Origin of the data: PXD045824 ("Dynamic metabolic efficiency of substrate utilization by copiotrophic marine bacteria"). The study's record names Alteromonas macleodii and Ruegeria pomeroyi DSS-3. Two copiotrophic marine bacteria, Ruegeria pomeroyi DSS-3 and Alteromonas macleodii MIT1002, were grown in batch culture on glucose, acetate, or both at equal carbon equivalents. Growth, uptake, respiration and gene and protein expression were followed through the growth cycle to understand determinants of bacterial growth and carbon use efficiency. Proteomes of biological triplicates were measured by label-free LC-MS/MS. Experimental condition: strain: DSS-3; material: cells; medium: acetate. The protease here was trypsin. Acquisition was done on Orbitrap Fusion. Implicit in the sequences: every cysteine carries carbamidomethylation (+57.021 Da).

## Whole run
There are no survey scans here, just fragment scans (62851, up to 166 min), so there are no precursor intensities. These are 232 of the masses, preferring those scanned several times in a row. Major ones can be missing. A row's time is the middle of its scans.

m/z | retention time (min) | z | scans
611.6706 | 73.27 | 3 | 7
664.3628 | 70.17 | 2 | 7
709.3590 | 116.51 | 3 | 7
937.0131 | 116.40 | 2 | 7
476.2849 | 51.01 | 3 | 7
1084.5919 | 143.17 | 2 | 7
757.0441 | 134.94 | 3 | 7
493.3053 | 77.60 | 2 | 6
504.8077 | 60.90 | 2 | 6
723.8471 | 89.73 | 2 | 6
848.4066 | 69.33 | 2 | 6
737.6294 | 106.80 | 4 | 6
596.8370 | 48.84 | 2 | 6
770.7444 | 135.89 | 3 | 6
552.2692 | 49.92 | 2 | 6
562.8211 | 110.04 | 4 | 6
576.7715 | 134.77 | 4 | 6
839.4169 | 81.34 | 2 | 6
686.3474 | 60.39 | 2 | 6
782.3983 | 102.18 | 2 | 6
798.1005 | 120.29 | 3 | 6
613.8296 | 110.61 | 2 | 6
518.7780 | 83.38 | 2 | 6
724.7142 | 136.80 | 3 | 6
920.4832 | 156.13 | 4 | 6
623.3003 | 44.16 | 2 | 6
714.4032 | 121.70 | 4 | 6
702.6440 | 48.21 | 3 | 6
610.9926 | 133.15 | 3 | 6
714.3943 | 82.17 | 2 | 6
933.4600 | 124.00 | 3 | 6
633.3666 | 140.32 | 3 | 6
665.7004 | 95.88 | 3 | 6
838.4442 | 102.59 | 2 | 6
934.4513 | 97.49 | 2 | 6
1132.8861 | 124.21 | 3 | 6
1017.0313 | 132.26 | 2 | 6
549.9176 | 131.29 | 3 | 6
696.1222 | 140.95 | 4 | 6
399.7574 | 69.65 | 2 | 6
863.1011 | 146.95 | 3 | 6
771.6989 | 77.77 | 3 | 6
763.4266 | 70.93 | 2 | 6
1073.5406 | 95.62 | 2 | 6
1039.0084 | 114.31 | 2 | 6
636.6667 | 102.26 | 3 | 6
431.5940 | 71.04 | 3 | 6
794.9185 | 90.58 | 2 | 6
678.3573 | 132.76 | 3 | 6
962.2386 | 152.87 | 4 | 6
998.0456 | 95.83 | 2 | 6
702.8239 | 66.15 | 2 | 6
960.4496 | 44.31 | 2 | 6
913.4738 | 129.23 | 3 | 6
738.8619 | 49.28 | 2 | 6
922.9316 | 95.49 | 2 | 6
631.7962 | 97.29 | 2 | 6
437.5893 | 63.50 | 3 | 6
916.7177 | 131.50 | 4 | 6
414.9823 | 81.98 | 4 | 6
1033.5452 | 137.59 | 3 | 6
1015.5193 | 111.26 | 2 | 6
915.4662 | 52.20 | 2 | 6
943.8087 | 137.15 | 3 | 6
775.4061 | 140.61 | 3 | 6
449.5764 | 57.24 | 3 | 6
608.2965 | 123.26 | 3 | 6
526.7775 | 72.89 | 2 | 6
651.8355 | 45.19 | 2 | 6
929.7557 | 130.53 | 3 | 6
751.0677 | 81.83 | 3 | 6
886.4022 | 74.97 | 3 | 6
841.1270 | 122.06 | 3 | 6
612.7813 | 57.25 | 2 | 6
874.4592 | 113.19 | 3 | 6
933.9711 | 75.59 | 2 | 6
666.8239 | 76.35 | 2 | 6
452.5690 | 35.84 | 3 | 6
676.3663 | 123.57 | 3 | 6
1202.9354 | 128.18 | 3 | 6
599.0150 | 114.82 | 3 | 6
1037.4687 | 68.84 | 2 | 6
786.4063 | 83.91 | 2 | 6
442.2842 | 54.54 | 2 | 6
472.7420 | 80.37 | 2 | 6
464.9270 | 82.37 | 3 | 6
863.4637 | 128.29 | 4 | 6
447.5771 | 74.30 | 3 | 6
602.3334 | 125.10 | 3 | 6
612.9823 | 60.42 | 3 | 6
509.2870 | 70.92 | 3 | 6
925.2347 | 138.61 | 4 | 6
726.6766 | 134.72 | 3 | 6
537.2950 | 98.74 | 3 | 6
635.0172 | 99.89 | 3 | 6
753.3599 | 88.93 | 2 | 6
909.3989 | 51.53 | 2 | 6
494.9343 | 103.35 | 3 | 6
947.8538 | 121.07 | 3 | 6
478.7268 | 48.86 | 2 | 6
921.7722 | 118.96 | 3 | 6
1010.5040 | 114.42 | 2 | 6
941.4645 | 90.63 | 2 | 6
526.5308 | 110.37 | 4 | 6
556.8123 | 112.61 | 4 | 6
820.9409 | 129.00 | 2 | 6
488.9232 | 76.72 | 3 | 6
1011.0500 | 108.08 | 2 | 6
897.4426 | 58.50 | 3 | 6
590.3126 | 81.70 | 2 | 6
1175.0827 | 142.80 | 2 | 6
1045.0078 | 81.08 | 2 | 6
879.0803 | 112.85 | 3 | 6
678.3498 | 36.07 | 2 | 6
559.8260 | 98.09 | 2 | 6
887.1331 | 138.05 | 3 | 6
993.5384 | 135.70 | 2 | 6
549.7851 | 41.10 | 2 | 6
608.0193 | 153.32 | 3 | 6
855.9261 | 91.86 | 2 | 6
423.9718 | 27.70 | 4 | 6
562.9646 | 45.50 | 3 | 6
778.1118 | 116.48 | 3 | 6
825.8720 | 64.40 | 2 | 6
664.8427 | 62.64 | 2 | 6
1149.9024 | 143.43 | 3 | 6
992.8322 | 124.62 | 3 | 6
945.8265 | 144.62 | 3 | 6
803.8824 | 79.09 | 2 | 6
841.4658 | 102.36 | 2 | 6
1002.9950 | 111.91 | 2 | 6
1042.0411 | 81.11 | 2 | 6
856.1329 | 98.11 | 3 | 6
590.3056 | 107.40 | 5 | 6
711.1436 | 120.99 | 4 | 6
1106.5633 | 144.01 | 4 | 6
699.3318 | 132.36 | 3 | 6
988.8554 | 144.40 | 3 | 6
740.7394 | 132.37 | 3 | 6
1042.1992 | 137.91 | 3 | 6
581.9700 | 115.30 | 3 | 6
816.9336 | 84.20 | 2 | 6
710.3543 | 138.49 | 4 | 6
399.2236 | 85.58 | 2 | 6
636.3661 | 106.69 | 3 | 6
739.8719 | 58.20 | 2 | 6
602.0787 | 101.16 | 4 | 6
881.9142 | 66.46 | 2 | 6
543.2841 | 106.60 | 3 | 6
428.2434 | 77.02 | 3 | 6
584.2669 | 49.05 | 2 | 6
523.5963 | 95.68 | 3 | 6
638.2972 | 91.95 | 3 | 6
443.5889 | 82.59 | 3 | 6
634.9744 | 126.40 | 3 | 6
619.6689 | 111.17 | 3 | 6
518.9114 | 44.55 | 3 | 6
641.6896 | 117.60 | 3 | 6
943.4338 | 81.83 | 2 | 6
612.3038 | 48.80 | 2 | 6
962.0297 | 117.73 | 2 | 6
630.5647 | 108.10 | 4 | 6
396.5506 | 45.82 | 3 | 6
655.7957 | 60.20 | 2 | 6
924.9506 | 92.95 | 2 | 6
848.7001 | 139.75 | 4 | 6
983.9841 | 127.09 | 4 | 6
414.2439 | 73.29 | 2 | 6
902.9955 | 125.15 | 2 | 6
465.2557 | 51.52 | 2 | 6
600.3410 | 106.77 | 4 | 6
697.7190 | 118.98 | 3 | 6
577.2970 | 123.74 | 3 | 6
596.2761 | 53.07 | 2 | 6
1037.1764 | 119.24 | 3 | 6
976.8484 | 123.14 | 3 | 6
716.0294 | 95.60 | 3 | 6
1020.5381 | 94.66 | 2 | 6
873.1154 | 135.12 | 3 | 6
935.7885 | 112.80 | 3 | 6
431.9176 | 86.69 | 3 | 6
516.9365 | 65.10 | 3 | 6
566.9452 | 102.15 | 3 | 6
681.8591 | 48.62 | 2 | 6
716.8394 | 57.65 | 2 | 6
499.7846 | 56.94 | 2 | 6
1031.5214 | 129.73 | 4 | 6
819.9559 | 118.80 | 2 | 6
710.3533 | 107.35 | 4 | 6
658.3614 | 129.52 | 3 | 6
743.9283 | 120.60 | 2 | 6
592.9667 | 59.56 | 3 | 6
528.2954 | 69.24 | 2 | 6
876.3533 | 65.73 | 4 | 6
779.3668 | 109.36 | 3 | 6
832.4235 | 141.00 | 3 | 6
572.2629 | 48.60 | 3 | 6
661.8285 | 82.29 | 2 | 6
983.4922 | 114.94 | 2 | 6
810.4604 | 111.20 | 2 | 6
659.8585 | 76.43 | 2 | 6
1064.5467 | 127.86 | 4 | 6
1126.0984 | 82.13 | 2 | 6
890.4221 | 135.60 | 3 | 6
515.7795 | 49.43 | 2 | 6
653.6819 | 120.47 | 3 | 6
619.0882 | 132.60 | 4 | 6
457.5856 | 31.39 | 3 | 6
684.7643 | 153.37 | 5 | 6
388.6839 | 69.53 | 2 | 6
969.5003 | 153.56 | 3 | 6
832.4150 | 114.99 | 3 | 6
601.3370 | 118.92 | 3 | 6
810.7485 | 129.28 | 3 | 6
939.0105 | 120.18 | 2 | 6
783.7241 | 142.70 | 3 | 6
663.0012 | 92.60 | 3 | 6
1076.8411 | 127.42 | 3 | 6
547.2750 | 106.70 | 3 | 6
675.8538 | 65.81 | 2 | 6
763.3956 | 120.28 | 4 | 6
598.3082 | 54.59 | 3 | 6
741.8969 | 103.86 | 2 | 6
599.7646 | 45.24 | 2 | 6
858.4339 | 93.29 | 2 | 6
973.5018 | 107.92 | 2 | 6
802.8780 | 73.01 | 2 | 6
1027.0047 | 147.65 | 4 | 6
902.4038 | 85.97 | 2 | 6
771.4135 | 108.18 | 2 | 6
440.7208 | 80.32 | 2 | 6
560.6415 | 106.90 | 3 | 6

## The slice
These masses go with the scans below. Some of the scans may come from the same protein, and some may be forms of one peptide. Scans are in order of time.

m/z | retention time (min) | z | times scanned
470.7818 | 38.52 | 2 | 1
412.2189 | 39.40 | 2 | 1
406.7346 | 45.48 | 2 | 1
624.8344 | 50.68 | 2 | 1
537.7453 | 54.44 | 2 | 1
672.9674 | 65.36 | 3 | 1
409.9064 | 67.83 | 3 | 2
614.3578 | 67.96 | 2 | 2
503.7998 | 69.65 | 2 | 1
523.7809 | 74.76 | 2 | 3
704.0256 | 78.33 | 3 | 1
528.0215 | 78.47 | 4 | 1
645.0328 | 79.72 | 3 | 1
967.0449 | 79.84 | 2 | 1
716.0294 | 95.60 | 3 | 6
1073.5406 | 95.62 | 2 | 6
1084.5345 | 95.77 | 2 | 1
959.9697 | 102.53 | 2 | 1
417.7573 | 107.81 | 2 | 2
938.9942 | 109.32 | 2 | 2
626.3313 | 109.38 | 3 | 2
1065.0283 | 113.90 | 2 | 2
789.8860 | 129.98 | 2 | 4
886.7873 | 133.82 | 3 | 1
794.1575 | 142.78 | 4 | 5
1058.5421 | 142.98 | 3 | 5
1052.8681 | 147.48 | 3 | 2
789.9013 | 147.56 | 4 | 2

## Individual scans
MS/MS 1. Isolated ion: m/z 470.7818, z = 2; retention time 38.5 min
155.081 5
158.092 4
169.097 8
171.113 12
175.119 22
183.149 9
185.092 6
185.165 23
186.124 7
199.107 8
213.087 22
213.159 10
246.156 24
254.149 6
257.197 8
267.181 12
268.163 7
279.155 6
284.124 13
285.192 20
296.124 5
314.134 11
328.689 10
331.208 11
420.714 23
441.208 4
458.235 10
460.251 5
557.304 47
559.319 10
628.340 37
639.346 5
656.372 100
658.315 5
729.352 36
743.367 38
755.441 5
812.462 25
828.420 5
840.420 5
First choice: KGVPGVVER
Chance of being right: 99%
Source protein: AAA+ ATPase domain-containing protein (SPO1934, Q5LS36)
Peak assignments:
* 175.119 = y1
* 559.319 = y5
* 656.372 = y6
* 328.689 = y6^2
* 755.441 = y7
* 812.462 = y8
* 186.124 = b2
* 285.192 = b3
* 158.092 = y1-NH3
* 639.346 = y6-NH3
* 169.097 = b2-NH3
* 267.181 = b3-H2O
* 268.163 = b3-NH3
* 257.197 = a3
* 254.149 = internal GVP
Looks chimeric with: TPDAPEGVR [z=2] - b2 199.107, b3 314.134, y3 331.208, y4 460.251, y5 557.304, y6 628.340, y7 743.367, y8 840.420

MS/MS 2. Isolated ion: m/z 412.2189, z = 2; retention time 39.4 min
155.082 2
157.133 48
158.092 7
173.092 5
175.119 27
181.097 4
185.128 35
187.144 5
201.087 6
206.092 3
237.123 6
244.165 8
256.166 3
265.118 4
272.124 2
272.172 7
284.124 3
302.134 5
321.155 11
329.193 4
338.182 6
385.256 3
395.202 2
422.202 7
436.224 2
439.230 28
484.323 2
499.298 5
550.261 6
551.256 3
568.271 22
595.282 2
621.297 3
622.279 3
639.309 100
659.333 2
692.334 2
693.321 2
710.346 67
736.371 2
First choice: LAAETYR
Chance of being right: 99%
Source protein: AAA+ ATPase domain-containing protein (SPO1934, Q5LS36)
Peak assignments:
* 175.119 = y1
* 338.182 = y2
* 439.230 = y3
* 568.271 = y4
* 639.309 = y5
* 710.346 = y6
* 185.128 = b2
* 256.166 = b3
* 158.092 = y1-NH3
* 321.155 = y2-NH3
* 422.202 = y3-NH3
* 550.261 = y4-H2O
* 621.297 = y5-H2O
* 622.279 = y5-NH3
* 692.334 = y6-H2O
* 693.321 = y6-NH3
* 157.133 = a2
* 173.092 = internal AE-CO
* 201.087 = internal AE
* 237.123 = internal TY-CO
* 265.118 = internal TY
* 272.124 = internal AAE
* 284.124 = internal AET-H2O
* 302.134 = internal AET

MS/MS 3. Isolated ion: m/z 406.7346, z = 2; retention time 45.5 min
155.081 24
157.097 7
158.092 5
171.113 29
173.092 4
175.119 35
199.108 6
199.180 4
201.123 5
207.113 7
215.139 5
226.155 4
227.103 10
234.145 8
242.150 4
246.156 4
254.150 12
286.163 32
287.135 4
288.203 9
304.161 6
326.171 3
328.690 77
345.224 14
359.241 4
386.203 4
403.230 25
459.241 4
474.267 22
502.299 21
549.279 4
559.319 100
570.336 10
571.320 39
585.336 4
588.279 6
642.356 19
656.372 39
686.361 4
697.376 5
Against scan 1, the neutral mass is about 128.09 Da lighter. Shared peaks include that scan's y1, y5, y6 and y6^2. Moved by the same mass: that scan's b3 to 157.097 (b2 here).
First choice: GVPGVVER
Chance of being right: 99%
Source protein: AAA+ ATPase domain-containing protein (SPO1934, Q5LS36)
Peak assignments:
* 175.119 = y1
* 304.161 = y2
* 403.230 = y3
* 502.299 = y4
* 559.319 = y5
* 656.372 = y6
* 328.690 = y6^2
* 157.097 = b2
* 254.150 = b3
* 158.092 = y1-NH3
* 287.135 = y2-NH3
* 386.203 = y3-NH3
* 226.155 = a3
* 155.081 = internal PG

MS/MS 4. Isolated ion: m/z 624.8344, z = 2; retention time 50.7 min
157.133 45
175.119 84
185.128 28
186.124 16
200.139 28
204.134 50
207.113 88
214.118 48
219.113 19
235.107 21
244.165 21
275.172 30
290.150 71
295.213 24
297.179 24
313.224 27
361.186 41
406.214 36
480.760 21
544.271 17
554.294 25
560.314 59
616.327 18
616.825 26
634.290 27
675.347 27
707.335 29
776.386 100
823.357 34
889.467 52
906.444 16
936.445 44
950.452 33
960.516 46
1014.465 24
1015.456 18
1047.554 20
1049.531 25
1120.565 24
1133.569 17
First choice: KAILNTSDMAGK
Chance of being right: 99%
Source protein: AAA+ ATPase domain-containing protein (SPO1934, Q5LS36)
Peak assignments:
* 204.134 = y2
* 275.172 = y3
* 406.214 = y4
* 823.357 = y8
* 936.445 = y9
* 1049.531 = y10
* 1120.565 = y11
* 200.139 = b2
* 313.224 = b3
* 186.124 = y2-H2O
* 295.213 = b3-H2O
* 616.327 = parent-NH3^2
* 616.825 = parent-NH3^2 M+1
Looks chimeric with: AAFAITDKQER [z=2] - y1 175.119, b3 290.150, b4 361.186, y4 560.314, y6 776.386, y7 889.467, y8 960.516

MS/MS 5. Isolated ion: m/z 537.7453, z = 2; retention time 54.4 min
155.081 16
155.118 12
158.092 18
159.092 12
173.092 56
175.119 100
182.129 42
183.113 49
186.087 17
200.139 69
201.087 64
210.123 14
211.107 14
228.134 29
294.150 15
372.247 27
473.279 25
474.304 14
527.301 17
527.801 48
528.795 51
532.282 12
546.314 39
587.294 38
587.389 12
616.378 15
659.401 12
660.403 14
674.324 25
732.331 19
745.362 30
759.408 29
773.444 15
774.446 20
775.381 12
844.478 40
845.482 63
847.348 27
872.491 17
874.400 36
First choice: AEEASPWER
Chance of being right: 99%
Source protein: AAA+ ATPase domain-containing protein (SPO1934, Q5LS36)
Peak assignments:
* 175.119 = y1
* 587.294 = y4
* 294.150 = y4^2
* 674.324 = y5
* 745.362 = y6
* 874.400 = y7
* 201.087 = b2
* 158.092 = y1-NH3
* 173.092 = a2
* 159.092 = imm(W)
Looks chimeric with: QVANLGWKR [z=2] - b2 228.134, y4 546.314, y5 659.401, y6 773.444, y7 844.478

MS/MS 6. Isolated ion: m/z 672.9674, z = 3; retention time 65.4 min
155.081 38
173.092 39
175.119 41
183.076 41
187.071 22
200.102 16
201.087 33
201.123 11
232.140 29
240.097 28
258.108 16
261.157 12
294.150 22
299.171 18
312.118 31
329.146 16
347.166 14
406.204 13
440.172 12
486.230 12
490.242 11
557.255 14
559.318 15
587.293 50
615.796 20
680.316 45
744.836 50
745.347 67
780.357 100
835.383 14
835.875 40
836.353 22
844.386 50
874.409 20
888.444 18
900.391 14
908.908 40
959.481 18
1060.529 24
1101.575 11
Relative to scan 5, the neutral mass is about 942.40 Da heavier. The peaks in common include scan 5's y1, y4, y4^2 and y7.
First choice: EAEQAEERAEEASPWER
Chance of being right: 99%
Source protein: AAA+ ATPase domain-containing protein (SPO1934, Q5LS36)
Peak assignments:
* 175.119 = y1
* 490.242 = y3
* 587.293 = y4
* 294.150 = y4^2
* 874.409 = y7
* 615.796 = y10^2
* 680.316 = y11^2
* 744.836 = y12^2
* 780.357 = y13^2
* 844.386 = y14^2
* 908.908 = y15^2
* 201.087 = b2
* 835.383 = y14-H2O^2
* 835.875 = y14-NH3^2
* 900.391 = y15-NH3^2
* 183.076 = b2-H2O
* 312.118 = b3-H2O
* 440.172 = b4-H2O
* 173.092 = a2
* 200.102 = internal QA
* 240.097 = internal EQ-H2O
* 258.108 = internal EQ
* 329.146 = internal AEQ
* 486.230 = internal AEER

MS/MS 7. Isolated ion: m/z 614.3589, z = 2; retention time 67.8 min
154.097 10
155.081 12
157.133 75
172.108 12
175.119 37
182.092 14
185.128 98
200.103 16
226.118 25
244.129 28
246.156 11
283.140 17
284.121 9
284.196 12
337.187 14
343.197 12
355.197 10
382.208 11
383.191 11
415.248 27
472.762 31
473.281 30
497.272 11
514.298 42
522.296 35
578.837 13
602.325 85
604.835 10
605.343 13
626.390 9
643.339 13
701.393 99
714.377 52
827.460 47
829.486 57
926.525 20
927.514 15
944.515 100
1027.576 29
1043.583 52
First choice: ALVDKVEQVAR
Chance of being right: 99%
Source protein: AAA+ ATPase domain-containing protein (SPO1934, Q5LS36)
Peak assignments:
* 175.119 = y1
* 246.156 = y2
* 473.281 = y4
* 602.325 = y5
* 701.393 = y6
* 829.486 = y7
* 415.248 = y7^2
* 944.515 = y8
* 472.762 = y8^2
* 1043.583 = y9
* 522.296 = y9^2
* 578.837 = y10^2
* 185.128 = b2
* 284.196 = b3
* 626.390 = b6
* 157.133 = a2
* 244.129 = internal DK
* 343.197 = internal VDK
Looks chimeric with: QATVIAEPLER [z=2] - b2 200.103, y4 514.298, y5 643.339, y6 714.377, y7 827.460, y8 926.525, y9 1027.576

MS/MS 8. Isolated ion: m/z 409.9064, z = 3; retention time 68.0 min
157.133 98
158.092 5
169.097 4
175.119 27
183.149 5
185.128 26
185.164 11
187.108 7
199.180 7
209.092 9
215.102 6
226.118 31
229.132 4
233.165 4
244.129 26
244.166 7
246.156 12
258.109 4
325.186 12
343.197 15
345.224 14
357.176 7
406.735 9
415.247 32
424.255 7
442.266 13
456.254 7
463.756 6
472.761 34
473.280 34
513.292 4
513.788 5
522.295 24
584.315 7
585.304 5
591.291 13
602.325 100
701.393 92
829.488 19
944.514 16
The same neutral mass as scan 7, at another charge and at about the same time. Shared peaks include scan 7's y4, y5, y6, y7, y7^2, y8, y8^2 and y9^2.
First choice: ALVDKVEQVAR
Chance of being right: 99%
Source protein: AAA+ ATPase domain-containing protein (SPO1934, Q5LS36)
Peak assignments:
* 175.119 = y1
* 246.156 = y2
* 345.224 = y3
* 473.280 = y4
* 602.325 = y5
* 701.393 = y6
* 829.488 = y7
* 415.247 = y7^2
* 944.514 = y8
* 472.761 = y8^2
* 522.295 = y9^2
* 185.128 = b2
* 158.092 = y1-NH3
* 229.132 = y2-NH3
* 456.254 = y4-NH3
* 584.315 = y5-H2O
* 585.304 = y5-NH3
* 406.735 = y7-NH3^2
* 463.756 = y8-H2O^2
* 513.292 = y9-H2O^2
* 157.133 = a2
* 187.108 = internal VD-CO
* 215.102 = internal VD
* 244.129 = internal DK
* 258.109 = internal EQ
* 343.197 = internal VDK
* 357.176 = internal VEQ
* 442.266 = internal VDKV

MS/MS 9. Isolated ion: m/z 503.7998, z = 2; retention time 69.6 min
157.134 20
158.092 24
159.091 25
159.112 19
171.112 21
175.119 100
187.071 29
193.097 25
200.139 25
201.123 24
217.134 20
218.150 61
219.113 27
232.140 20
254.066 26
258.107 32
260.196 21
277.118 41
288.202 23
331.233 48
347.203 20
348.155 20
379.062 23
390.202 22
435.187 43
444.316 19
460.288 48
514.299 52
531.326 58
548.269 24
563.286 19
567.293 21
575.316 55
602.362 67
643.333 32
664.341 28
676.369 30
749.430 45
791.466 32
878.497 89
First choice: KSAFEILAK
Chance of being right: 99%
Source protein: AAA+ ATPase domain-containing protein (SPO1934, Q5LS36)
Peak assignments:
* 218.150 = y2
* 331.233 = y3
* 444.316 = y4
* 791.466 = y7
* 878.497 = y8
* 563.286 = b5
* 676.369 = b6
* 200.139 = y2-H2O
* 201.123 = y2-NH3
* 348.155 = internal AFE
* 390.202 = internal FEI
* 435.187 = internal SAFE

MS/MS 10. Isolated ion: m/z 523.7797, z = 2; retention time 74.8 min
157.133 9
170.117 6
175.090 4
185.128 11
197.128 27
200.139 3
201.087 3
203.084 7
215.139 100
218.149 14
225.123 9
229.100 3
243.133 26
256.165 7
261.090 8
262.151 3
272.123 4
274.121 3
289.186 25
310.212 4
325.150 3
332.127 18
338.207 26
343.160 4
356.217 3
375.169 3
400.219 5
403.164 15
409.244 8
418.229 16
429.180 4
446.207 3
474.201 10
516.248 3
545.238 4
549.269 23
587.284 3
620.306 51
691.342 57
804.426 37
First choice: EILAAMEAAK
Chance of being right: 99%
Source protein: L-malyl-CoA/beta-methylmalyl-CoA lyase (mclA, Q5LMF5)
Peak assignments:
* 218.149 = y2
* 289.186 = y3
* 418.229 = y4
* 549.269 = y5
* 620.306 = y6
* 691.342 = y7
* 804.426 = y8
* 243.133 = b2
* 356.217 = b3
* 200.139 = y2-H2O
* 400.219 = y4-H2O
* 225.123 = b2-H2O
* 338.207 = b3-H2O
* 409.244 = b4-H2O
* 215.139 = a2
* 157.133 = internal LA-CO
* 175.090 = internal AM-CO
* 185.128 = internal LA
* 201.087 = internal EA
* 203.084 = internal AM
* 256.165 = internal LAA
* 261.090 = internal ME
* 272.123 = internal EAA
* 274.121 = internal AAM
* 332.127 = internal AME
* 403.164 = internal AAME

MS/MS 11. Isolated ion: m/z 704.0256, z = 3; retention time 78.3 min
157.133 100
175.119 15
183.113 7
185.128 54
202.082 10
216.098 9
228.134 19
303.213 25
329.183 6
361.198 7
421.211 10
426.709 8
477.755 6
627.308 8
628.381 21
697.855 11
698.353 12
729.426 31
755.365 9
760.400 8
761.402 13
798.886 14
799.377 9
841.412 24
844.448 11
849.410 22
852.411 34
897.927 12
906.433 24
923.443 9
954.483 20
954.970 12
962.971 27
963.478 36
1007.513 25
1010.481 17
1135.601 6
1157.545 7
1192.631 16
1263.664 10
First choice: AILNTSDMAGKYDTPLDRK via the M+1 peak
Chance of being right: 99%
Source protein: AAA+ ATPase domain-containing protein (SPO1934, Q5LS36)
Peak assignments:
* 303.213 = y2
* 628.381 = y5
* 729.426 = y6
* 844.448 = y7
* 1007.513 = y8
* 1135.601 = y9
* 1192.631 = y10
* 1263.664 = y11
* 697.855 = y12^2
* 755.365 = y13^2
* 798.886 = y14^2
* 849.410 = y15^2
* 906.433 = y16^2
* 962.971 = y17^2
* 185.128 = b2
* 897.927 = y16-NH3^2
* 157.133 = a2
* 216.098 = internal NT
* 228.134 = internal LN
* 329.183 = internal LNT
* 698.353 = y12^2 M+1
* 963.478 = y17^2 M+1

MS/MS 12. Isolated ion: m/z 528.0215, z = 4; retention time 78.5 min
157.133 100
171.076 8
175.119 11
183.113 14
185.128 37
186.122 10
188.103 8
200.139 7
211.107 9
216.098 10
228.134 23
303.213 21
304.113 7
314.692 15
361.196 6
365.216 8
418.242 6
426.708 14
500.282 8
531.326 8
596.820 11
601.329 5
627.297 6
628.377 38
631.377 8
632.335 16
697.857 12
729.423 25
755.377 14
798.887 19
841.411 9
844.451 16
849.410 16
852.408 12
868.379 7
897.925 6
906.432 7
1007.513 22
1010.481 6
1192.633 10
First choice: AILNTSDMAGKYDTPLDRK
Chance of being right: 99%
Source protein: AAA+ ATPase domain-containing protein (SPO1934, Q5LS36)
Peak assignments:
* 303.213 = y2
* 418.242 = y3
* 531.326 = y4
* 628.377 = y5
* 314.692 = y5^2
* 729.423 = y6
* 365.216 = y6^2
* 844.451 = y7
* 1007.513 = y8
* 1192.633 = y10
* 596.820 = y10^2
* 632.335 = y11^2
* 697.857 = y12^2
* 755.377 = y13^2
* 798.887 = y14^2
* 849.410 = y15^2
* 906.432 = y16^2
* 185.128 = b2
* 897.925 = y16-NH3^2
* 157.133 = a2
* 186.122 = internal GK
* 188.103 = internal NT-CO
* 200.139 = internal LN-CO
* 216.098 = internal NT
* 228.134 = internal LN
* 304.113 = internal TSD
Looks chimeric with: TATREPANLFSAPQHEWR [z=4] - y1 175.119, y2 361.196, y4 627.297, b8 841.411, y6 852.408, y8 1010.481

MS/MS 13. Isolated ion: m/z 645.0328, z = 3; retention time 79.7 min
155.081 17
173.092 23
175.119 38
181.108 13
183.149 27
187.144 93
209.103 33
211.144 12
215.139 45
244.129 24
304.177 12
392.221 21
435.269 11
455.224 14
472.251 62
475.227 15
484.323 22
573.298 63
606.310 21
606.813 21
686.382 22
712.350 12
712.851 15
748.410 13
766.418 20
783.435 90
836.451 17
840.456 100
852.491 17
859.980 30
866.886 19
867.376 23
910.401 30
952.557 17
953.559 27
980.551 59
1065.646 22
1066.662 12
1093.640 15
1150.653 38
First choice: TLIRPPSSQLGPITPAER
Chance of being right: 99%
Source protein: AAA+ ATPase domain-containing protein (SPO1934, Q5LS36)
Peak assignments:
* 175.119 = y1
* 472.251 = y4
* 573.298 = y5
* 686.382 = y6
* 783.435 = y7
* 392.221 = y7^2
* 840.456 = y8
* 859.980 = y16^2
* 215.139 = b2
* 484.323 = b4
* 852.491 = b8
* 980.551 = b9
* 1093.640 = b10
* 1150.653 = b11
* 455.224 = y4-NH3
* 187.144 = a2
* 952.557 = a9
* 1065.646 = a10
* 155.081 = internal GP
* 183.149 = internal PI-CO
* 211.144 = internal PI

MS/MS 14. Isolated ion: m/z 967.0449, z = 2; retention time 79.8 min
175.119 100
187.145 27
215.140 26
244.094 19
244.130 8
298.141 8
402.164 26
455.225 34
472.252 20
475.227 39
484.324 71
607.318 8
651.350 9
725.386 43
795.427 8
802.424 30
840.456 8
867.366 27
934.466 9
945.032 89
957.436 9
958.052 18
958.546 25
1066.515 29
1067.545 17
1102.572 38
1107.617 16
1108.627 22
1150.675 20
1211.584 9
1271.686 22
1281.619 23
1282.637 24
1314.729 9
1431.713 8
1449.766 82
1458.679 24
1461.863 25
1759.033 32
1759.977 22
Same neutral mass as scan 13, at another charge and at about the same time. The peaks in common include scan 13's b2, b4, b11, y1, y4 and y8.
First choice: TLIRPPSSQLGPITPAER
Chance of being right: 90%
Source protein: AAA+ ATPase domain-containing protein (SPO1934, Q5LS36)
Peak assignments:
* 175.119 = y1
* 472.252 = y4
* 840.456 = y8
* 1449.766 = y14
* 725.386 = y14^2
* 215.140 = b2
* 484.324 = b4
* 1150.675 = b11
* 1461.863 = b14
* 455.225 = y4-NH3
* 187.145 = a2
* 958.052 = parent-H2O^2
* 958.546 = parent-NH3^2
* 298.141 = internal PAE

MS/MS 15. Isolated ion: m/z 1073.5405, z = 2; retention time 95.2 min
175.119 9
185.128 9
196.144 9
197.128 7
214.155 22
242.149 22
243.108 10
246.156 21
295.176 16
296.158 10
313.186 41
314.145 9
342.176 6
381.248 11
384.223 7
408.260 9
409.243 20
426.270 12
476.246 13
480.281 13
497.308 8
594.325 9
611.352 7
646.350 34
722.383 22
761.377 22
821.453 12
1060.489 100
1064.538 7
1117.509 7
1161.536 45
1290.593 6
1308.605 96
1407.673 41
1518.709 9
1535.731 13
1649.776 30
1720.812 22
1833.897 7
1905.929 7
First choice: QIALANQVFTPSDDAVTEAR
Chance of being right: 99%
Source protein: L-malyl-CoA/beta-methylmalyl-CoA lyase (mclA, Q5LMF5)
Peak assignments:
* 175.119 = y1
* 246.156 = y2
* 476.246 = y4
* 646.350 = y6
* 761.377 = y7
* 1060.489 = y10
* 1161.536 = y11
* 1308.605 = y12
* 1407.673 = y13
* 1535.731 = y14
* 1649.776 = y15
* 1720.812 = y16
* 1833.897 = y17
* 242.149 = b2
* 313.186 = b3
* 426.270 = b4
* 497.308 = b5
* 611.352 = b6
* 1290.593 = y12-H2O
* 1518.709 = y14-NH3
* 295.176 = b3-H2O
* 296.158 = b3-NH3
* 408.260 = b4-H2O
* 409.243 = b4-NH3
* 480.281 = b5-NH3
* 594.325 = b6-NH3
* 722.383 = b7-NH3
* 821.453 = b8-NH3
* 214.155 = a2
* 1064.538 = parent-H2O^2
* 185.128 = internal IA
* 243.108 = internal NQ
* 314.145 = internal ANQ
* 342.176 = internal NQV

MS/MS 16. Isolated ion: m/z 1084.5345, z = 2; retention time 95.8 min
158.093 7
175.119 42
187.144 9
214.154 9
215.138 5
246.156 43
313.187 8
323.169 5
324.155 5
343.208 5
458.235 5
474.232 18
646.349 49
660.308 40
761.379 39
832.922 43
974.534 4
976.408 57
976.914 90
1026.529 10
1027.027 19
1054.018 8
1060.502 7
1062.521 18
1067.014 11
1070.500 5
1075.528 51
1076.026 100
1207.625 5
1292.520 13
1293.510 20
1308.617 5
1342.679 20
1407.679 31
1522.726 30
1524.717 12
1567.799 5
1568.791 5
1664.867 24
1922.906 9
First choice: not identified

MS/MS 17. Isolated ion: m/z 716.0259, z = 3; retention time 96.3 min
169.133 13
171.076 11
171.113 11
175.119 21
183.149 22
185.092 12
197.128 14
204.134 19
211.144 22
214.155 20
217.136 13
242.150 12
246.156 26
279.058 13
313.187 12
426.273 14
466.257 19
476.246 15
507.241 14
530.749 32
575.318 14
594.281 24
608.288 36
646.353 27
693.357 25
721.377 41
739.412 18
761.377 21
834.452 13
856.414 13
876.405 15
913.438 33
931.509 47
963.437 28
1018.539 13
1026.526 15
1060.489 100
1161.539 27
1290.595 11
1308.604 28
Same neutral mass as scan 15, at another charge. Shared peaks include scan 15's y1, y2, y4, y6, y7, y10, y11 and y12.
First choice: QIALANQVFTPSDDAVTEAR
Chance of being right: 90%
Source protein: L-malyl-CoA/beta-methylmalyl-CoA lyase (mclA, Q5LMF5)
Peak assignments:
* 175.119 = y1
* 246.156 = y2
* 476.246 = y4
* 575.318 = y5
* 646.353 = y6
* 761.377 = y7
* 876.405 = y8
* 963.437 = y9
* 1060.489 = y10
* 530.749 = y10^2
* 1161.539 = y11
* 1308.604 = y12
* 242.150 = b2
* 313.187 = b3
* 426.273 = b4
* 739.412 = b7
* 1290.595 = y12-H2O
* 214.155 = a2
* 171.113 = internal AV
* 185.092 = internal PS
Looks chimeric with: VIDHEVYGLTSPLLTTSDGK [z=3] - y2 204.134, y5 507.241, y6 608.288, b6 693.357, y7 721.377, y8 834.452, b7 856.414, b8 913.438, y9 931.509, y10 1018.539, b9 1026.526

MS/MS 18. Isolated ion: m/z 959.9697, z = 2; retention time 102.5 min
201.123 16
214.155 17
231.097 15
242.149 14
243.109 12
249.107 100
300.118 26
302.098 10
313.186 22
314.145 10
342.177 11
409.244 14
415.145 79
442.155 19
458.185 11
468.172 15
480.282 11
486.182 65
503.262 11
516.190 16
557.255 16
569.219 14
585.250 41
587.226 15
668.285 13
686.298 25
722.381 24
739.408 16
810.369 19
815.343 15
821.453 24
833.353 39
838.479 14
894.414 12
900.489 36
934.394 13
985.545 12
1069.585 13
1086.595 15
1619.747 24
Relative to scan 17, this peptide measures about 227.13 Da lighter. Recurring here: scan 17's b2, b3 and b7. Moved by the same mass: that scan's y4 to 249.107 (y2 here), y10 to 833.353 (y8 here), y11 to 934.394 (y9 here).
First choice: QIALANQVFTPSDDAVTE
Chance of being right: 90%
Source protein: L-malyl-CoA/beta-methylmalyl-CoA lyase (mclA, Q5LMF5)
Peak assignments:
* 249.107 = y2
* 833.353 = y8
* 934.394 = y9
* 242.149 = b2
* 313.186 = b3
* 739.408 = b7
* 838.479 = b8
* 985.545 = b9
* 1086.595 = b10
* 231.097 = y2-H2O
* 815.343 = y8-H2O
* 409.244 = b4-NH3
* 480.282 = b5-NH3
* 722.381 = b7-NH3
* 821.453 = b8-NH3
* 214.155 = a2
* 201.123 = internal VT
* 243.109 = internal NQ
* 300.118 = internal PSD
* 302.098 = internal DDA
* 314.145 = internal ANQ
* 342.177 = internal NQV
* 415.145 = internal PSDD
* 486.182 = internal PSDDA
* 585.250 = internal PSDDAV

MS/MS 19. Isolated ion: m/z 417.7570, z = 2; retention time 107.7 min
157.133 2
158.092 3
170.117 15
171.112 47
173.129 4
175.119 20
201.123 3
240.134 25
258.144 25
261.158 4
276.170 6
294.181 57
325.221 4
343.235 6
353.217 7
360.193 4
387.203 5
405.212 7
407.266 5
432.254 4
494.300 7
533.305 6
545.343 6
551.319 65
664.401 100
First choice: GILGSLFK
Chance of being right: 99%
Source protein: AAA+ ATPase domain-containing protein (SPO1934, Q5LS36)
Peak assignments:
* 294.181 = y2
* 407.266 = y3
* 494.300 = y4
* 551.319 = y5
* 664.401 = y6
* 171.112 = b2
* 276.170 = y2-H2O
* 533.305 = y5-H2O
* 173.129 = internal SL-CO
* 201.123 = internal SL
* 240.134 = internal LGS-H2O
* 258.144 = internal LGS
* 261.158 = internal LF
* 405.212 = internal GSLF

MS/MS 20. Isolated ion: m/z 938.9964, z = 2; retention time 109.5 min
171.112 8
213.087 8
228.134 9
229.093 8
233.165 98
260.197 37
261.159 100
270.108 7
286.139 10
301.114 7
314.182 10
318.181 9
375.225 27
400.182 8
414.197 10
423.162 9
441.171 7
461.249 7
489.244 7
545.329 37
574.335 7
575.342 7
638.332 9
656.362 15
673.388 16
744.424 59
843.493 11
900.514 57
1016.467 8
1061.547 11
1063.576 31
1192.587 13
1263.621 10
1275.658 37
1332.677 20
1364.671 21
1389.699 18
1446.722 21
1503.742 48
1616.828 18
First choice: IFLGGGGPDYGVAQGLDLK
Chance of being right: 99%
Source protein: AAA+ ATPase domain-containing protein (SPO1934, Q5LS36)
Peak assignments:
* 260.197 = y2
* 375.225 = y3
* 545.329 = y5
* 673.388 = y6
* 744.424 = y7
* 843.493 = y8
* 900.514 = y9
* 1063.576 = y10
* 1275.658 = y12
* 638.332 = y12^2
* 1446.722 = y15
* 1503.742 = y16
* 1616.828 = y17
* 261.159 = b2
* 656.362 = y6-NH3
* 233.165 = a2
* 213.087 = internal PD
* 228.134 = internal LGG
* 229.093 = internal GGGG
* 270.108 = internal GPD
* 318.181 = internal FLG
* 414.197 = internal QGLD
Looks chimeric with: VADNITAMSDGNLTVDLK [z=2] - b2 171.112, b3 286.139, b4 400.182, y5 575.342, y10 1061.547, y11 1192.587, y12 1263.621, y13 1364.671

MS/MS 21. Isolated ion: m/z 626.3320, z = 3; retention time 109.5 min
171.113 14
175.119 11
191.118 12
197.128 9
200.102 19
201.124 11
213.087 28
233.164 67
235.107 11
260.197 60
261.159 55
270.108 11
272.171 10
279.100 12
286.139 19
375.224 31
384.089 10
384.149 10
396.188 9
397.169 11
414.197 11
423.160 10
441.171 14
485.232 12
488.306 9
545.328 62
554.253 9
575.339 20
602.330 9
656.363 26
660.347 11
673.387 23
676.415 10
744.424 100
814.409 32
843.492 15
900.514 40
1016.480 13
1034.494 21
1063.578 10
Same neutral mass as scan 20, in a different charge state and at about the same time. Recurring here: scan 20's y2, y3, y5, y6, y7, y8, y9 and y10.
First choice: IFLGGGGPDYGVAQGLDLK
Chance of being right: 99%
Source protein: AAA+ ATPase domain-containing protein (SPO1934, Q5LS36)
Peak assignments:
* 260.197 = y2
* 375.224 = y3
* 488.306 = y4
* 545.328 = y5
* 673.387 = y6
* 744.424 = y7
* 843.492 = y8
* 900.514 = y9
* 1063.578 = y10
* 261.159 = b2
* 602.330 = b7
* 814.409 = b9
* 1034.494 = b11
* 656.363 = y6-NH3
* 1016.480 = b11-H2O
* 233.164 = a2
* 171.113 = internal LG
* 200.102 = internal AQ
* 213.087 = internal PD
* 270.108 = internal GPD
* 286.139 = internal GLD
* 414.197 = internal QGLD

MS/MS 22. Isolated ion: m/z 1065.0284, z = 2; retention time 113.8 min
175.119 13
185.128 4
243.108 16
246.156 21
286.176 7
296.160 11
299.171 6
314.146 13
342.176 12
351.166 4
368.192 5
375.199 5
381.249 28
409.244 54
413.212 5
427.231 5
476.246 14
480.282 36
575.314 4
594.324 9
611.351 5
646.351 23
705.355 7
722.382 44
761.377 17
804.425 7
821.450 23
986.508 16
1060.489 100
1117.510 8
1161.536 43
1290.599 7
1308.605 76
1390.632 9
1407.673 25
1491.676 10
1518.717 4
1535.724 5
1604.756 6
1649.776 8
Against scan 17, the neutral mass is about 17.01 Da lighter. Recurring here: scan 17's y2, y4, y5, y6, y7, y10, y11 and y12. Moved by the same mass: that scan's b7 to 722.382.
First choice: (-17.03)-QIALANQVFTPSDDAVTEAR
Chance of being right: 99%
Source protein: L-malyl-CoA/beta-methylmalyl-CoA lyase (mclA, Q5LMF5)
Peak assignments:
* 175.119 = y1
* 246.156 = y2
* 375.199 = y3
* 476.246 = y4
* 575.314 = y5
* 646.351 = y6
* 761.377 = y7
* 1060.489 = y10
* 1161.536 = y11
* 1308.605 = y12
* 1407.673 = y13
* 1535.724 = y14
* 1649.776 = y15
* 296.160 = b3
* 409.244 = b4
* 480.282 = b5
* 594.324 = b6
* 722.382 = b7
* 821.450 = b8
* 1290.599 = y12-H2O
* 1518.717 = y14-NH3
* 705.355 = b7-NH3
* 804.425 = b8-NH3
* 381.249 = a4
* 185.128 = internal IA
* 243.108 = internal NQ
* 299.171 = internal LAN
* 314.146 = internal ANQ
* 342.176 = internal NQV
* 413.212 = internal ANQV
* 427.231 = internal LANQ

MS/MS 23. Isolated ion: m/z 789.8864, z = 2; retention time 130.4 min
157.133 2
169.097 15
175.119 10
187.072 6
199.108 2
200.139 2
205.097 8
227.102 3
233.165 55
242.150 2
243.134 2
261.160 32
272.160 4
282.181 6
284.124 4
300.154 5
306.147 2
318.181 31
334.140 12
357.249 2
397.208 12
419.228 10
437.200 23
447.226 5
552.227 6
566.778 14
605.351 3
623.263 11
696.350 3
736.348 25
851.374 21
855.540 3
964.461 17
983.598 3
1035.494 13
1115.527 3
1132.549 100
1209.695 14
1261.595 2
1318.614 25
First choice: LFGEPALDLADMMR
Chance of being right: 99%
Source protein: AAA+ ATPase domain-containing protein (SPO1934, Q5LS36)
Peak assignments:
* 175.119 = y1
* 437.200 = y3
* 552.227 = y4
* 623.263 = y5
* 736.348 = y6
* 851.374 = y7
* 964.461 = y8
* 1035.494 = y9
* 1132.549 = y10
* 566.778 = y10^2
* 1261.595 = y11
* 1318.614 = y12
* 261.160 = b2
* 318.181 = b3
* 447.226 = b4
* 1115.527 = y10-NH3
* 233.165 = a2
* 419.228 = a4
* 169.097 = internal PA
* 187.072 = internal GE
* 199.108 = internal EP-CO
* 205.097 = internal FG
* 227.102 = internal EP
* 282.181 = internal PAL
* 284.124 = internal GEP
* 300.154 = internal ALD
* 334.140 = internal FGE
* 397.208 = internal PALD

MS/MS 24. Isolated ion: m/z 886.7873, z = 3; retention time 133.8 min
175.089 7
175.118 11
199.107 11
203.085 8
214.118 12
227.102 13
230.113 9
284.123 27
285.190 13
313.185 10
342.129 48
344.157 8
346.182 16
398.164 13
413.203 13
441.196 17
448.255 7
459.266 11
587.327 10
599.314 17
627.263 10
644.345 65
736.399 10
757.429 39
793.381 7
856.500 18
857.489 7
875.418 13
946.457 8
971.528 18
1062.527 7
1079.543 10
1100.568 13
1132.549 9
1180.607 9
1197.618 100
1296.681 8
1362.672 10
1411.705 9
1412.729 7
First choice: GVGVYFITQNPADVPEDVLGQLGNR
Chance of being right: 99%
Source protein: AAA+ ATPase domain-containing protein (SPO1934, Q5LS36)
Peak assignments:
* 175.118 = y1
* 346.182 = y3
* 459.266 = y4
* 587.327 = y5
* 644.345 = y6
* 757.429 = y7
* 856.500 = y8
* 971.528 = y9
* 1100.568 = y10
* 1197.618 = y11
* 599.314 = y11^2
* 1296.681 = y12
* 1411.705 = y13
* 214.118 = b3
* 313.185 = b4
* 736.399 = b7
* 1079.543 = b10
* 1362.672 = b13
* 1062.527 = b10-NH3
* 285.190 = a4
* 199.107 = internal PE-CO
* 227.102 = internal PE
* 230.113 = internal TQ
* 284.123 = internal PAD
* 342.129 = internal PED
* 344.157 = internal TQN
* 398.164 = internal NPAD
* 441.196 = internal DVPE

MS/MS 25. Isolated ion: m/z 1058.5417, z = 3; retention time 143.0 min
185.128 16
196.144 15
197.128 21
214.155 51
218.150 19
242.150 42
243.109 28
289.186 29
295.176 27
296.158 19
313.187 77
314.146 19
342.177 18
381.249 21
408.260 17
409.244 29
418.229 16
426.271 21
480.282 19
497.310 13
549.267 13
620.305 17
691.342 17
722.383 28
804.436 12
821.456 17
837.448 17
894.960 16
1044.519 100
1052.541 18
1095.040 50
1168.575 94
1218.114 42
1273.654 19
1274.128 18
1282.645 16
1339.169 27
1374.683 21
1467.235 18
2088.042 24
Against scan 15, the neutral mass is about 1027.54 Da heavier. Recurring here: that scan's b2, b3, b4 and b5. Moved by the same mass: that scan's y10 to 2088.042 (y20 here).
First choice: QIALANQVFTPSDDAVTEAREILAAMEAAK
Chance of being right: 99%
Source protein: L-malyl-CoA/beta-methylmalyl-CoA lyase (mclA, Q5LMF5)
Peak assignments:
* 218.150 = y2
* 289.186 = y3
* 418.229 = y4
* 549.267 = y5
* 620.305 = y6
* 691.342 = y7
* 804.436 = y8
* 837.448 = y16^2
* 894.960 = y17^2
* 2088.042 = y20
* 1044.519 = y20^2
* 1095.040 = y21^2
* 1168.575 = y22^2
* 1218.114 = y23^2
* 1339.169 = y25^2
* 1374.683 = y26^2
* 242.150 = b2
* 313.187 = b3
* 426.271 = b4
* 497.310 = b5
* 295.176 = b3-H2O
* 296.158 = b3-NH3
* 408.260 = b4-H2O
* 409.244 = b4-NH3
* 480.282 = b5-NH3
* 722.383 = b7-NH3
* 821.456 = b8-NH3
* 214.155 = a2
* 1052.541 = parent-H2O^3
* 185.128 = internal IA
* 243.109 = internal NQ
* 314.146 = internal ANQ
* 342.177 = internal NQV

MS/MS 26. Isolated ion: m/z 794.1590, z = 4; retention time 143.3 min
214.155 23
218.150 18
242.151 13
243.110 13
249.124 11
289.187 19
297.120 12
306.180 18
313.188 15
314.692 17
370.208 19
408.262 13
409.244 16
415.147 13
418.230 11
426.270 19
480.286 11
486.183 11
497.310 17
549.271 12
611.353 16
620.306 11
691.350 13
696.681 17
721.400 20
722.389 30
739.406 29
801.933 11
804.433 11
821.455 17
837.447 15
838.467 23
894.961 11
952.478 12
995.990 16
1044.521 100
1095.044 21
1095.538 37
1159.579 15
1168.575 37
The same neutral mass as scan 25, at another charge and at about the same time. Recurring here: scan 25's y6, y7, y8, y16^2, y17^2, y20^2, y21^2 and y22^2.
First choice: QIALANQVFTPSDDAVTEAREILAAMEAAK
Chance of being right: 99%
Source protein: L-malyl-CoA/beta-methylmalyl-CoA lyase (mclA, Q5LMF5)
Peak assignments:
* 218.150 = y2
* 289.187 = y3
* 418.230 = y4
* 549.271 = y5
* 620.306 = y6
* 691.350 = y7
* 804.433 = y8
* 801.933 = y15^2
* 837.447 = y16^2
* 894.961 = y17^2
* 952.478 = y18^2
* 995.990 = y19^2
* 1044.521 = y20^2
* 696.681 = y20^3
* 1095.044 = y21^2
* 1168.575 = y22^2
* 242.151 = b2
* 313.188 = b3
* 426.270 = b4
* 497.310 = b5
* 611.353 = b6
* 739.406 = b7
* 838.467 = b8
* 1159.579 = y22-H2O^2
* 408.262 = b4-H2O
* 409.244 = b4-NH3
* 480.286 = b5-NH3
* 721.400 = b7-H2O
* 722.389 = b7-NH3
* 821.455 = b8-NH3
* 214.155 = a2
* 243.110 = internal NQ
* 249.124 = internal FT
* 370.208 = internal ALAN
* 415.147 = internal PSDD
* 486.183 = internal PSDDA
* 1095.538 = y21^2 M+1

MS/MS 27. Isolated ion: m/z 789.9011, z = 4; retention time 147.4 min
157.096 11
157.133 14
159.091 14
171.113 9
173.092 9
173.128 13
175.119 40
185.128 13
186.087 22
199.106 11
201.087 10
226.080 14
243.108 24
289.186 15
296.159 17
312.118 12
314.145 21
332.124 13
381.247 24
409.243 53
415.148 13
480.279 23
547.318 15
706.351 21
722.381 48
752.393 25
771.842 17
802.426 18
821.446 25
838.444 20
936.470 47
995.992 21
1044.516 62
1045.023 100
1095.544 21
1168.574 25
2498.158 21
Compared with scan 25, this peptide measures about 17.03 Da lighter. Recurring here: that scan's y3, y20^2 and y22^2. Shifted by that mass: that scan's b3 to 296.159, b4 to 409.243, b5 to 480.279.
First choice: (-17.03)-QIALANQVFTPSDDAVTEAREILAAMEAAK
Chance of being right: 90%
Source protein: L-malyl-CoA/beta-methylmalyl-CoA lyase (mclA, Q5LMF5)
Peak assignments:
* 289.186 = y3
* 752.393 = y14^2
* 995.992 = y19^2
* 1044.516 = y20^2
* 1168.574 = y22^2
* 296.159 = b3
* 409.243 = b4
* 480.279 = b5
* 722.381 = b7
* 821.446 = b8
* 381.247 = a4
* 314.145 = internal ANQ
* 332.124 = internal AME
* 415.148 = internal PSDD
* 1045.023 = y20^2 M+1

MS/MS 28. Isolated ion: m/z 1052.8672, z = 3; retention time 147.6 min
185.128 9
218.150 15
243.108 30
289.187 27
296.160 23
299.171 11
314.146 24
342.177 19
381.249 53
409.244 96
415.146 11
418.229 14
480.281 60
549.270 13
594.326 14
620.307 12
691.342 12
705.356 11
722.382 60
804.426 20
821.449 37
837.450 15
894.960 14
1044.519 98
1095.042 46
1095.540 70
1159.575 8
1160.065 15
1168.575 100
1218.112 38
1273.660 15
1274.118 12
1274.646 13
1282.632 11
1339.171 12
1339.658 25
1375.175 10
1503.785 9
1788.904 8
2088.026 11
Same neutral mass as scan 27, in a different charge state and at about the same time. Shared peaks include that scan's b3, b4, b5, b7, b8, y3, y20^2 and y22^2.
First choice: (-17.03)-QIALANQVFTPSDDAVTEAREILAAMEAAK
Chance of being right: 99%
Source protein: L-malyl-CoA/beta-methylmalyl-CoA lyase (mclA, Q5LMF5)
Peak assignments:
* 218.150 = y2
* 289.187 = y3
* 418.229 = y4
* 549.270 = y5
* 620.307 = y6
* 691.342 = y7
* 804.426 = y8
* 1503.785 = y14
* 837.450 = y16^2
* 1788.904 = y17
* 894.960 = y17^2
* 2088.026 = y20
* 1044.519 = y20^2
* 1095.042 = y21^2
* 1168.575 = y22^2
* 1218.112 = y23^2
* 1339.171 = y25^2
* 296.160 = b3
* 409.244 = b4
* 480.281 = b5
* 594.326 = b6
* 722.382 = b7
* 821.449 = b8
* 1159.575 = y22-H2O^2
* 1160.065 = y22-NH3^2
* 705.356 = b7-NH3
* 381.249 = a4
* 185.128 = internal IA
* 243.108 = internal NQ
* 299.171 = internal LAN
* 314.146 = internal ANQ
* 342.177 = internal NQV
* 415.146 = internal PSDD
* 1095.540 = y21^2 M+1

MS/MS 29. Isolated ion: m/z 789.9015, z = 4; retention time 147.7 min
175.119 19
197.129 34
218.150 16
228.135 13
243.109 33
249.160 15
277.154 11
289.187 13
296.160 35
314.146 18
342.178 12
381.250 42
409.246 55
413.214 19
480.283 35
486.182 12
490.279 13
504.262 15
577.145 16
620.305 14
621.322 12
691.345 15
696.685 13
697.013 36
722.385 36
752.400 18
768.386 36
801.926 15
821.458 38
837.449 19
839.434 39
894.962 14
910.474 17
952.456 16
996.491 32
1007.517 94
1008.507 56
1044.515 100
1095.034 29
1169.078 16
Same precursor as scan 27 and at about the same time. Recurring here: that scan's b3, b4, b5, b7, b8, y3, y14^2 and y20^2.
First choice: (-17.03)-QIALANQVFTPSDDAVTEAREILAAMEAAK
Chance of being right: 99%
Source protein: L-malyl-CoA/beta-methylmalyl-CoA lyase (mclA, Q5LMF5)
Peak assignments:
* 218.150 = y2
* 289.187 = y3
* 620.305 = y6
* 691.345 = y7
* 752.400 = y14^2
* 801.926 = y15^2
* 837.449 = y16^2
* 894.962 = y17^2
* 1044.515 = y20^2
* 696.685 = y20^3
* 1095.034 = y21^2
* 296.160 = b3
* 409.246 = b4
* 480.283 = b5
* 722.385 = b7
* 821.458 = b8
* 197.129 = a2
* 381.250 = a4
* 228.135 = internal QV
* 243.109 = internal NQ
* 314.146 = internal ANQ
* 342.178 = internal NQV
* 413.214 = internal ANQV
* 486.182 = internal PSDDA

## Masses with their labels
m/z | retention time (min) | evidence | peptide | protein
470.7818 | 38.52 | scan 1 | KGVPGVVER | AAA+ ATPase domain-containing protein (Q5LS36)
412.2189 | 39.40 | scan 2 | LAAETYR | AAA+ ATPase domain-containing protein (Q5LS36)
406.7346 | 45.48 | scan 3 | GVPGVVER | AAA+ ATPase domain-containing protein (Q5LS36)
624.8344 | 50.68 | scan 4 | KAILNTSDMAGK | AAA+ ATPase domain-containing protein (Q5LS36)
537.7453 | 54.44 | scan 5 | AEEASPWER | AAA+ ATPase domain-containing protein (Q5LS36)
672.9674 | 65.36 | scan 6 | EAEQAEERAEEASPWER | AAA+ ATPase domain-containing protein (Q5LS36)
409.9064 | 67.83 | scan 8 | ALVDKVEQVAR | AAA+ ATPase domain-containing protein (Q5LS36)
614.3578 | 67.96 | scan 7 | ALVDKVEQVAR | AAA+ ATPase domain-containing protein (Q5LS36)
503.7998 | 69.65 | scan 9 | KSAFEILAK | AAA+ ATPase domain-containing protein (Q5LS36)
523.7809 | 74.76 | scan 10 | EILAAMEAAK | mclA
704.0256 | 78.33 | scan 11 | AILNTSDMAGKYDTPLDRK via the M+1 peak | AAA+ ATPase domain-containing protein (Q5LS36)
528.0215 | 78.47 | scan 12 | AILNTSDMAGKYDTPLDRK | AAA+ ATPase domain-containing protein (Q5LS36)
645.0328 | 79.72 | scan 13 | TLIRPPSSQLGPITPAER | AAA+ ATPase domain-containing protein (Q5LS36)
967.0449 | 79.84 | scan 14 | TLIRPPSSQLGPITPAER | AAA+ ATPase domain-containing protein (Q5LS36)
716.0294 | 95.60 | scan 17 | QIALANQVFTPSDDAVTEAR | mclA
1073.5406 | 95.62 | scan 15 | QIALANQVFTPSDDAVTEAR | mclA
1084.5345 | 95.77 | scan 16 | not assigned | -
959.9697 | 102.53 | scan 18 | QIALANQVFTPSDDAVTE | mclA
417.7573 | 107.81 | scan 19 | GILGSLFK | AAA+ ATPase domain-containing protein (Q5LS36)
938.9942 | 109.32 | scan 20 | IFLGGGGPDYGVAQGLDLK | AAA+ ATPase domain-containing protein (Q5LS36)
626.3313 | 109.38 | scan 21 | IFLGGGGPDYGVAQGLDLK | AAA+ ATPase domain-containing protein (Q5LS36)
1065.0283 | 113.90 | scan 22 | (-17.03)-QIALANQVFTPSDDAVTEAR | mclA
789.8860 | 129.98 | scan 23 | LFGEPALDLADMMR | AAA+ ATPase domain-containing protein (Q5LS36)
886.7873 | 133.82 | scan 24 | GVGVYFITQNPADVPEDVLGQLGNR | AAA+ ATPase domain-containing protein (Q5LS36)
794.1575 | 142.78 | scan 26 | QIALANQVFTPSDDAVTEAREILAAMEAAK | mclA
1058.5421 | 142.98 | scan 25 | QIALANQVFTPSDDAVTEAREILAAMEAAK | mclA
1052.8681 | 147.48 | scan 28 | (-17.03)-QIALANQVFTPSDDAVTEAREILAAMEAAK | mclA
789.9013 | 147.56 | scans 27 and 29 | (-17.03)-QIALANQVFTPSDDAVTEAREILAAMEAAK | mclA

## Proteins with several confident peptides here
- Scans 1, 2, 3, 4, 5, 6, 7, 8, 9, 11, 12, 13, 14, 19, 20, 21, 23 and 24: 14 peptides of AAA+ ATPase domain-containing protein (SPO1934, Q5LS36). These scans cover residues 5-23, 205-218, 285-295, 301-325, 343-349, 376-430, 438-454 and 508-515 of its 517 residues.
- Scans 10, 15, 17, 18, 22, 25, 26, 27, 28 and 29: 4 peptides of L-malyl-CoA/beta-methylmalyl-CoA lyase (mclA, Q5LMF5). These scans cover residues 255-284 of its 320 residues.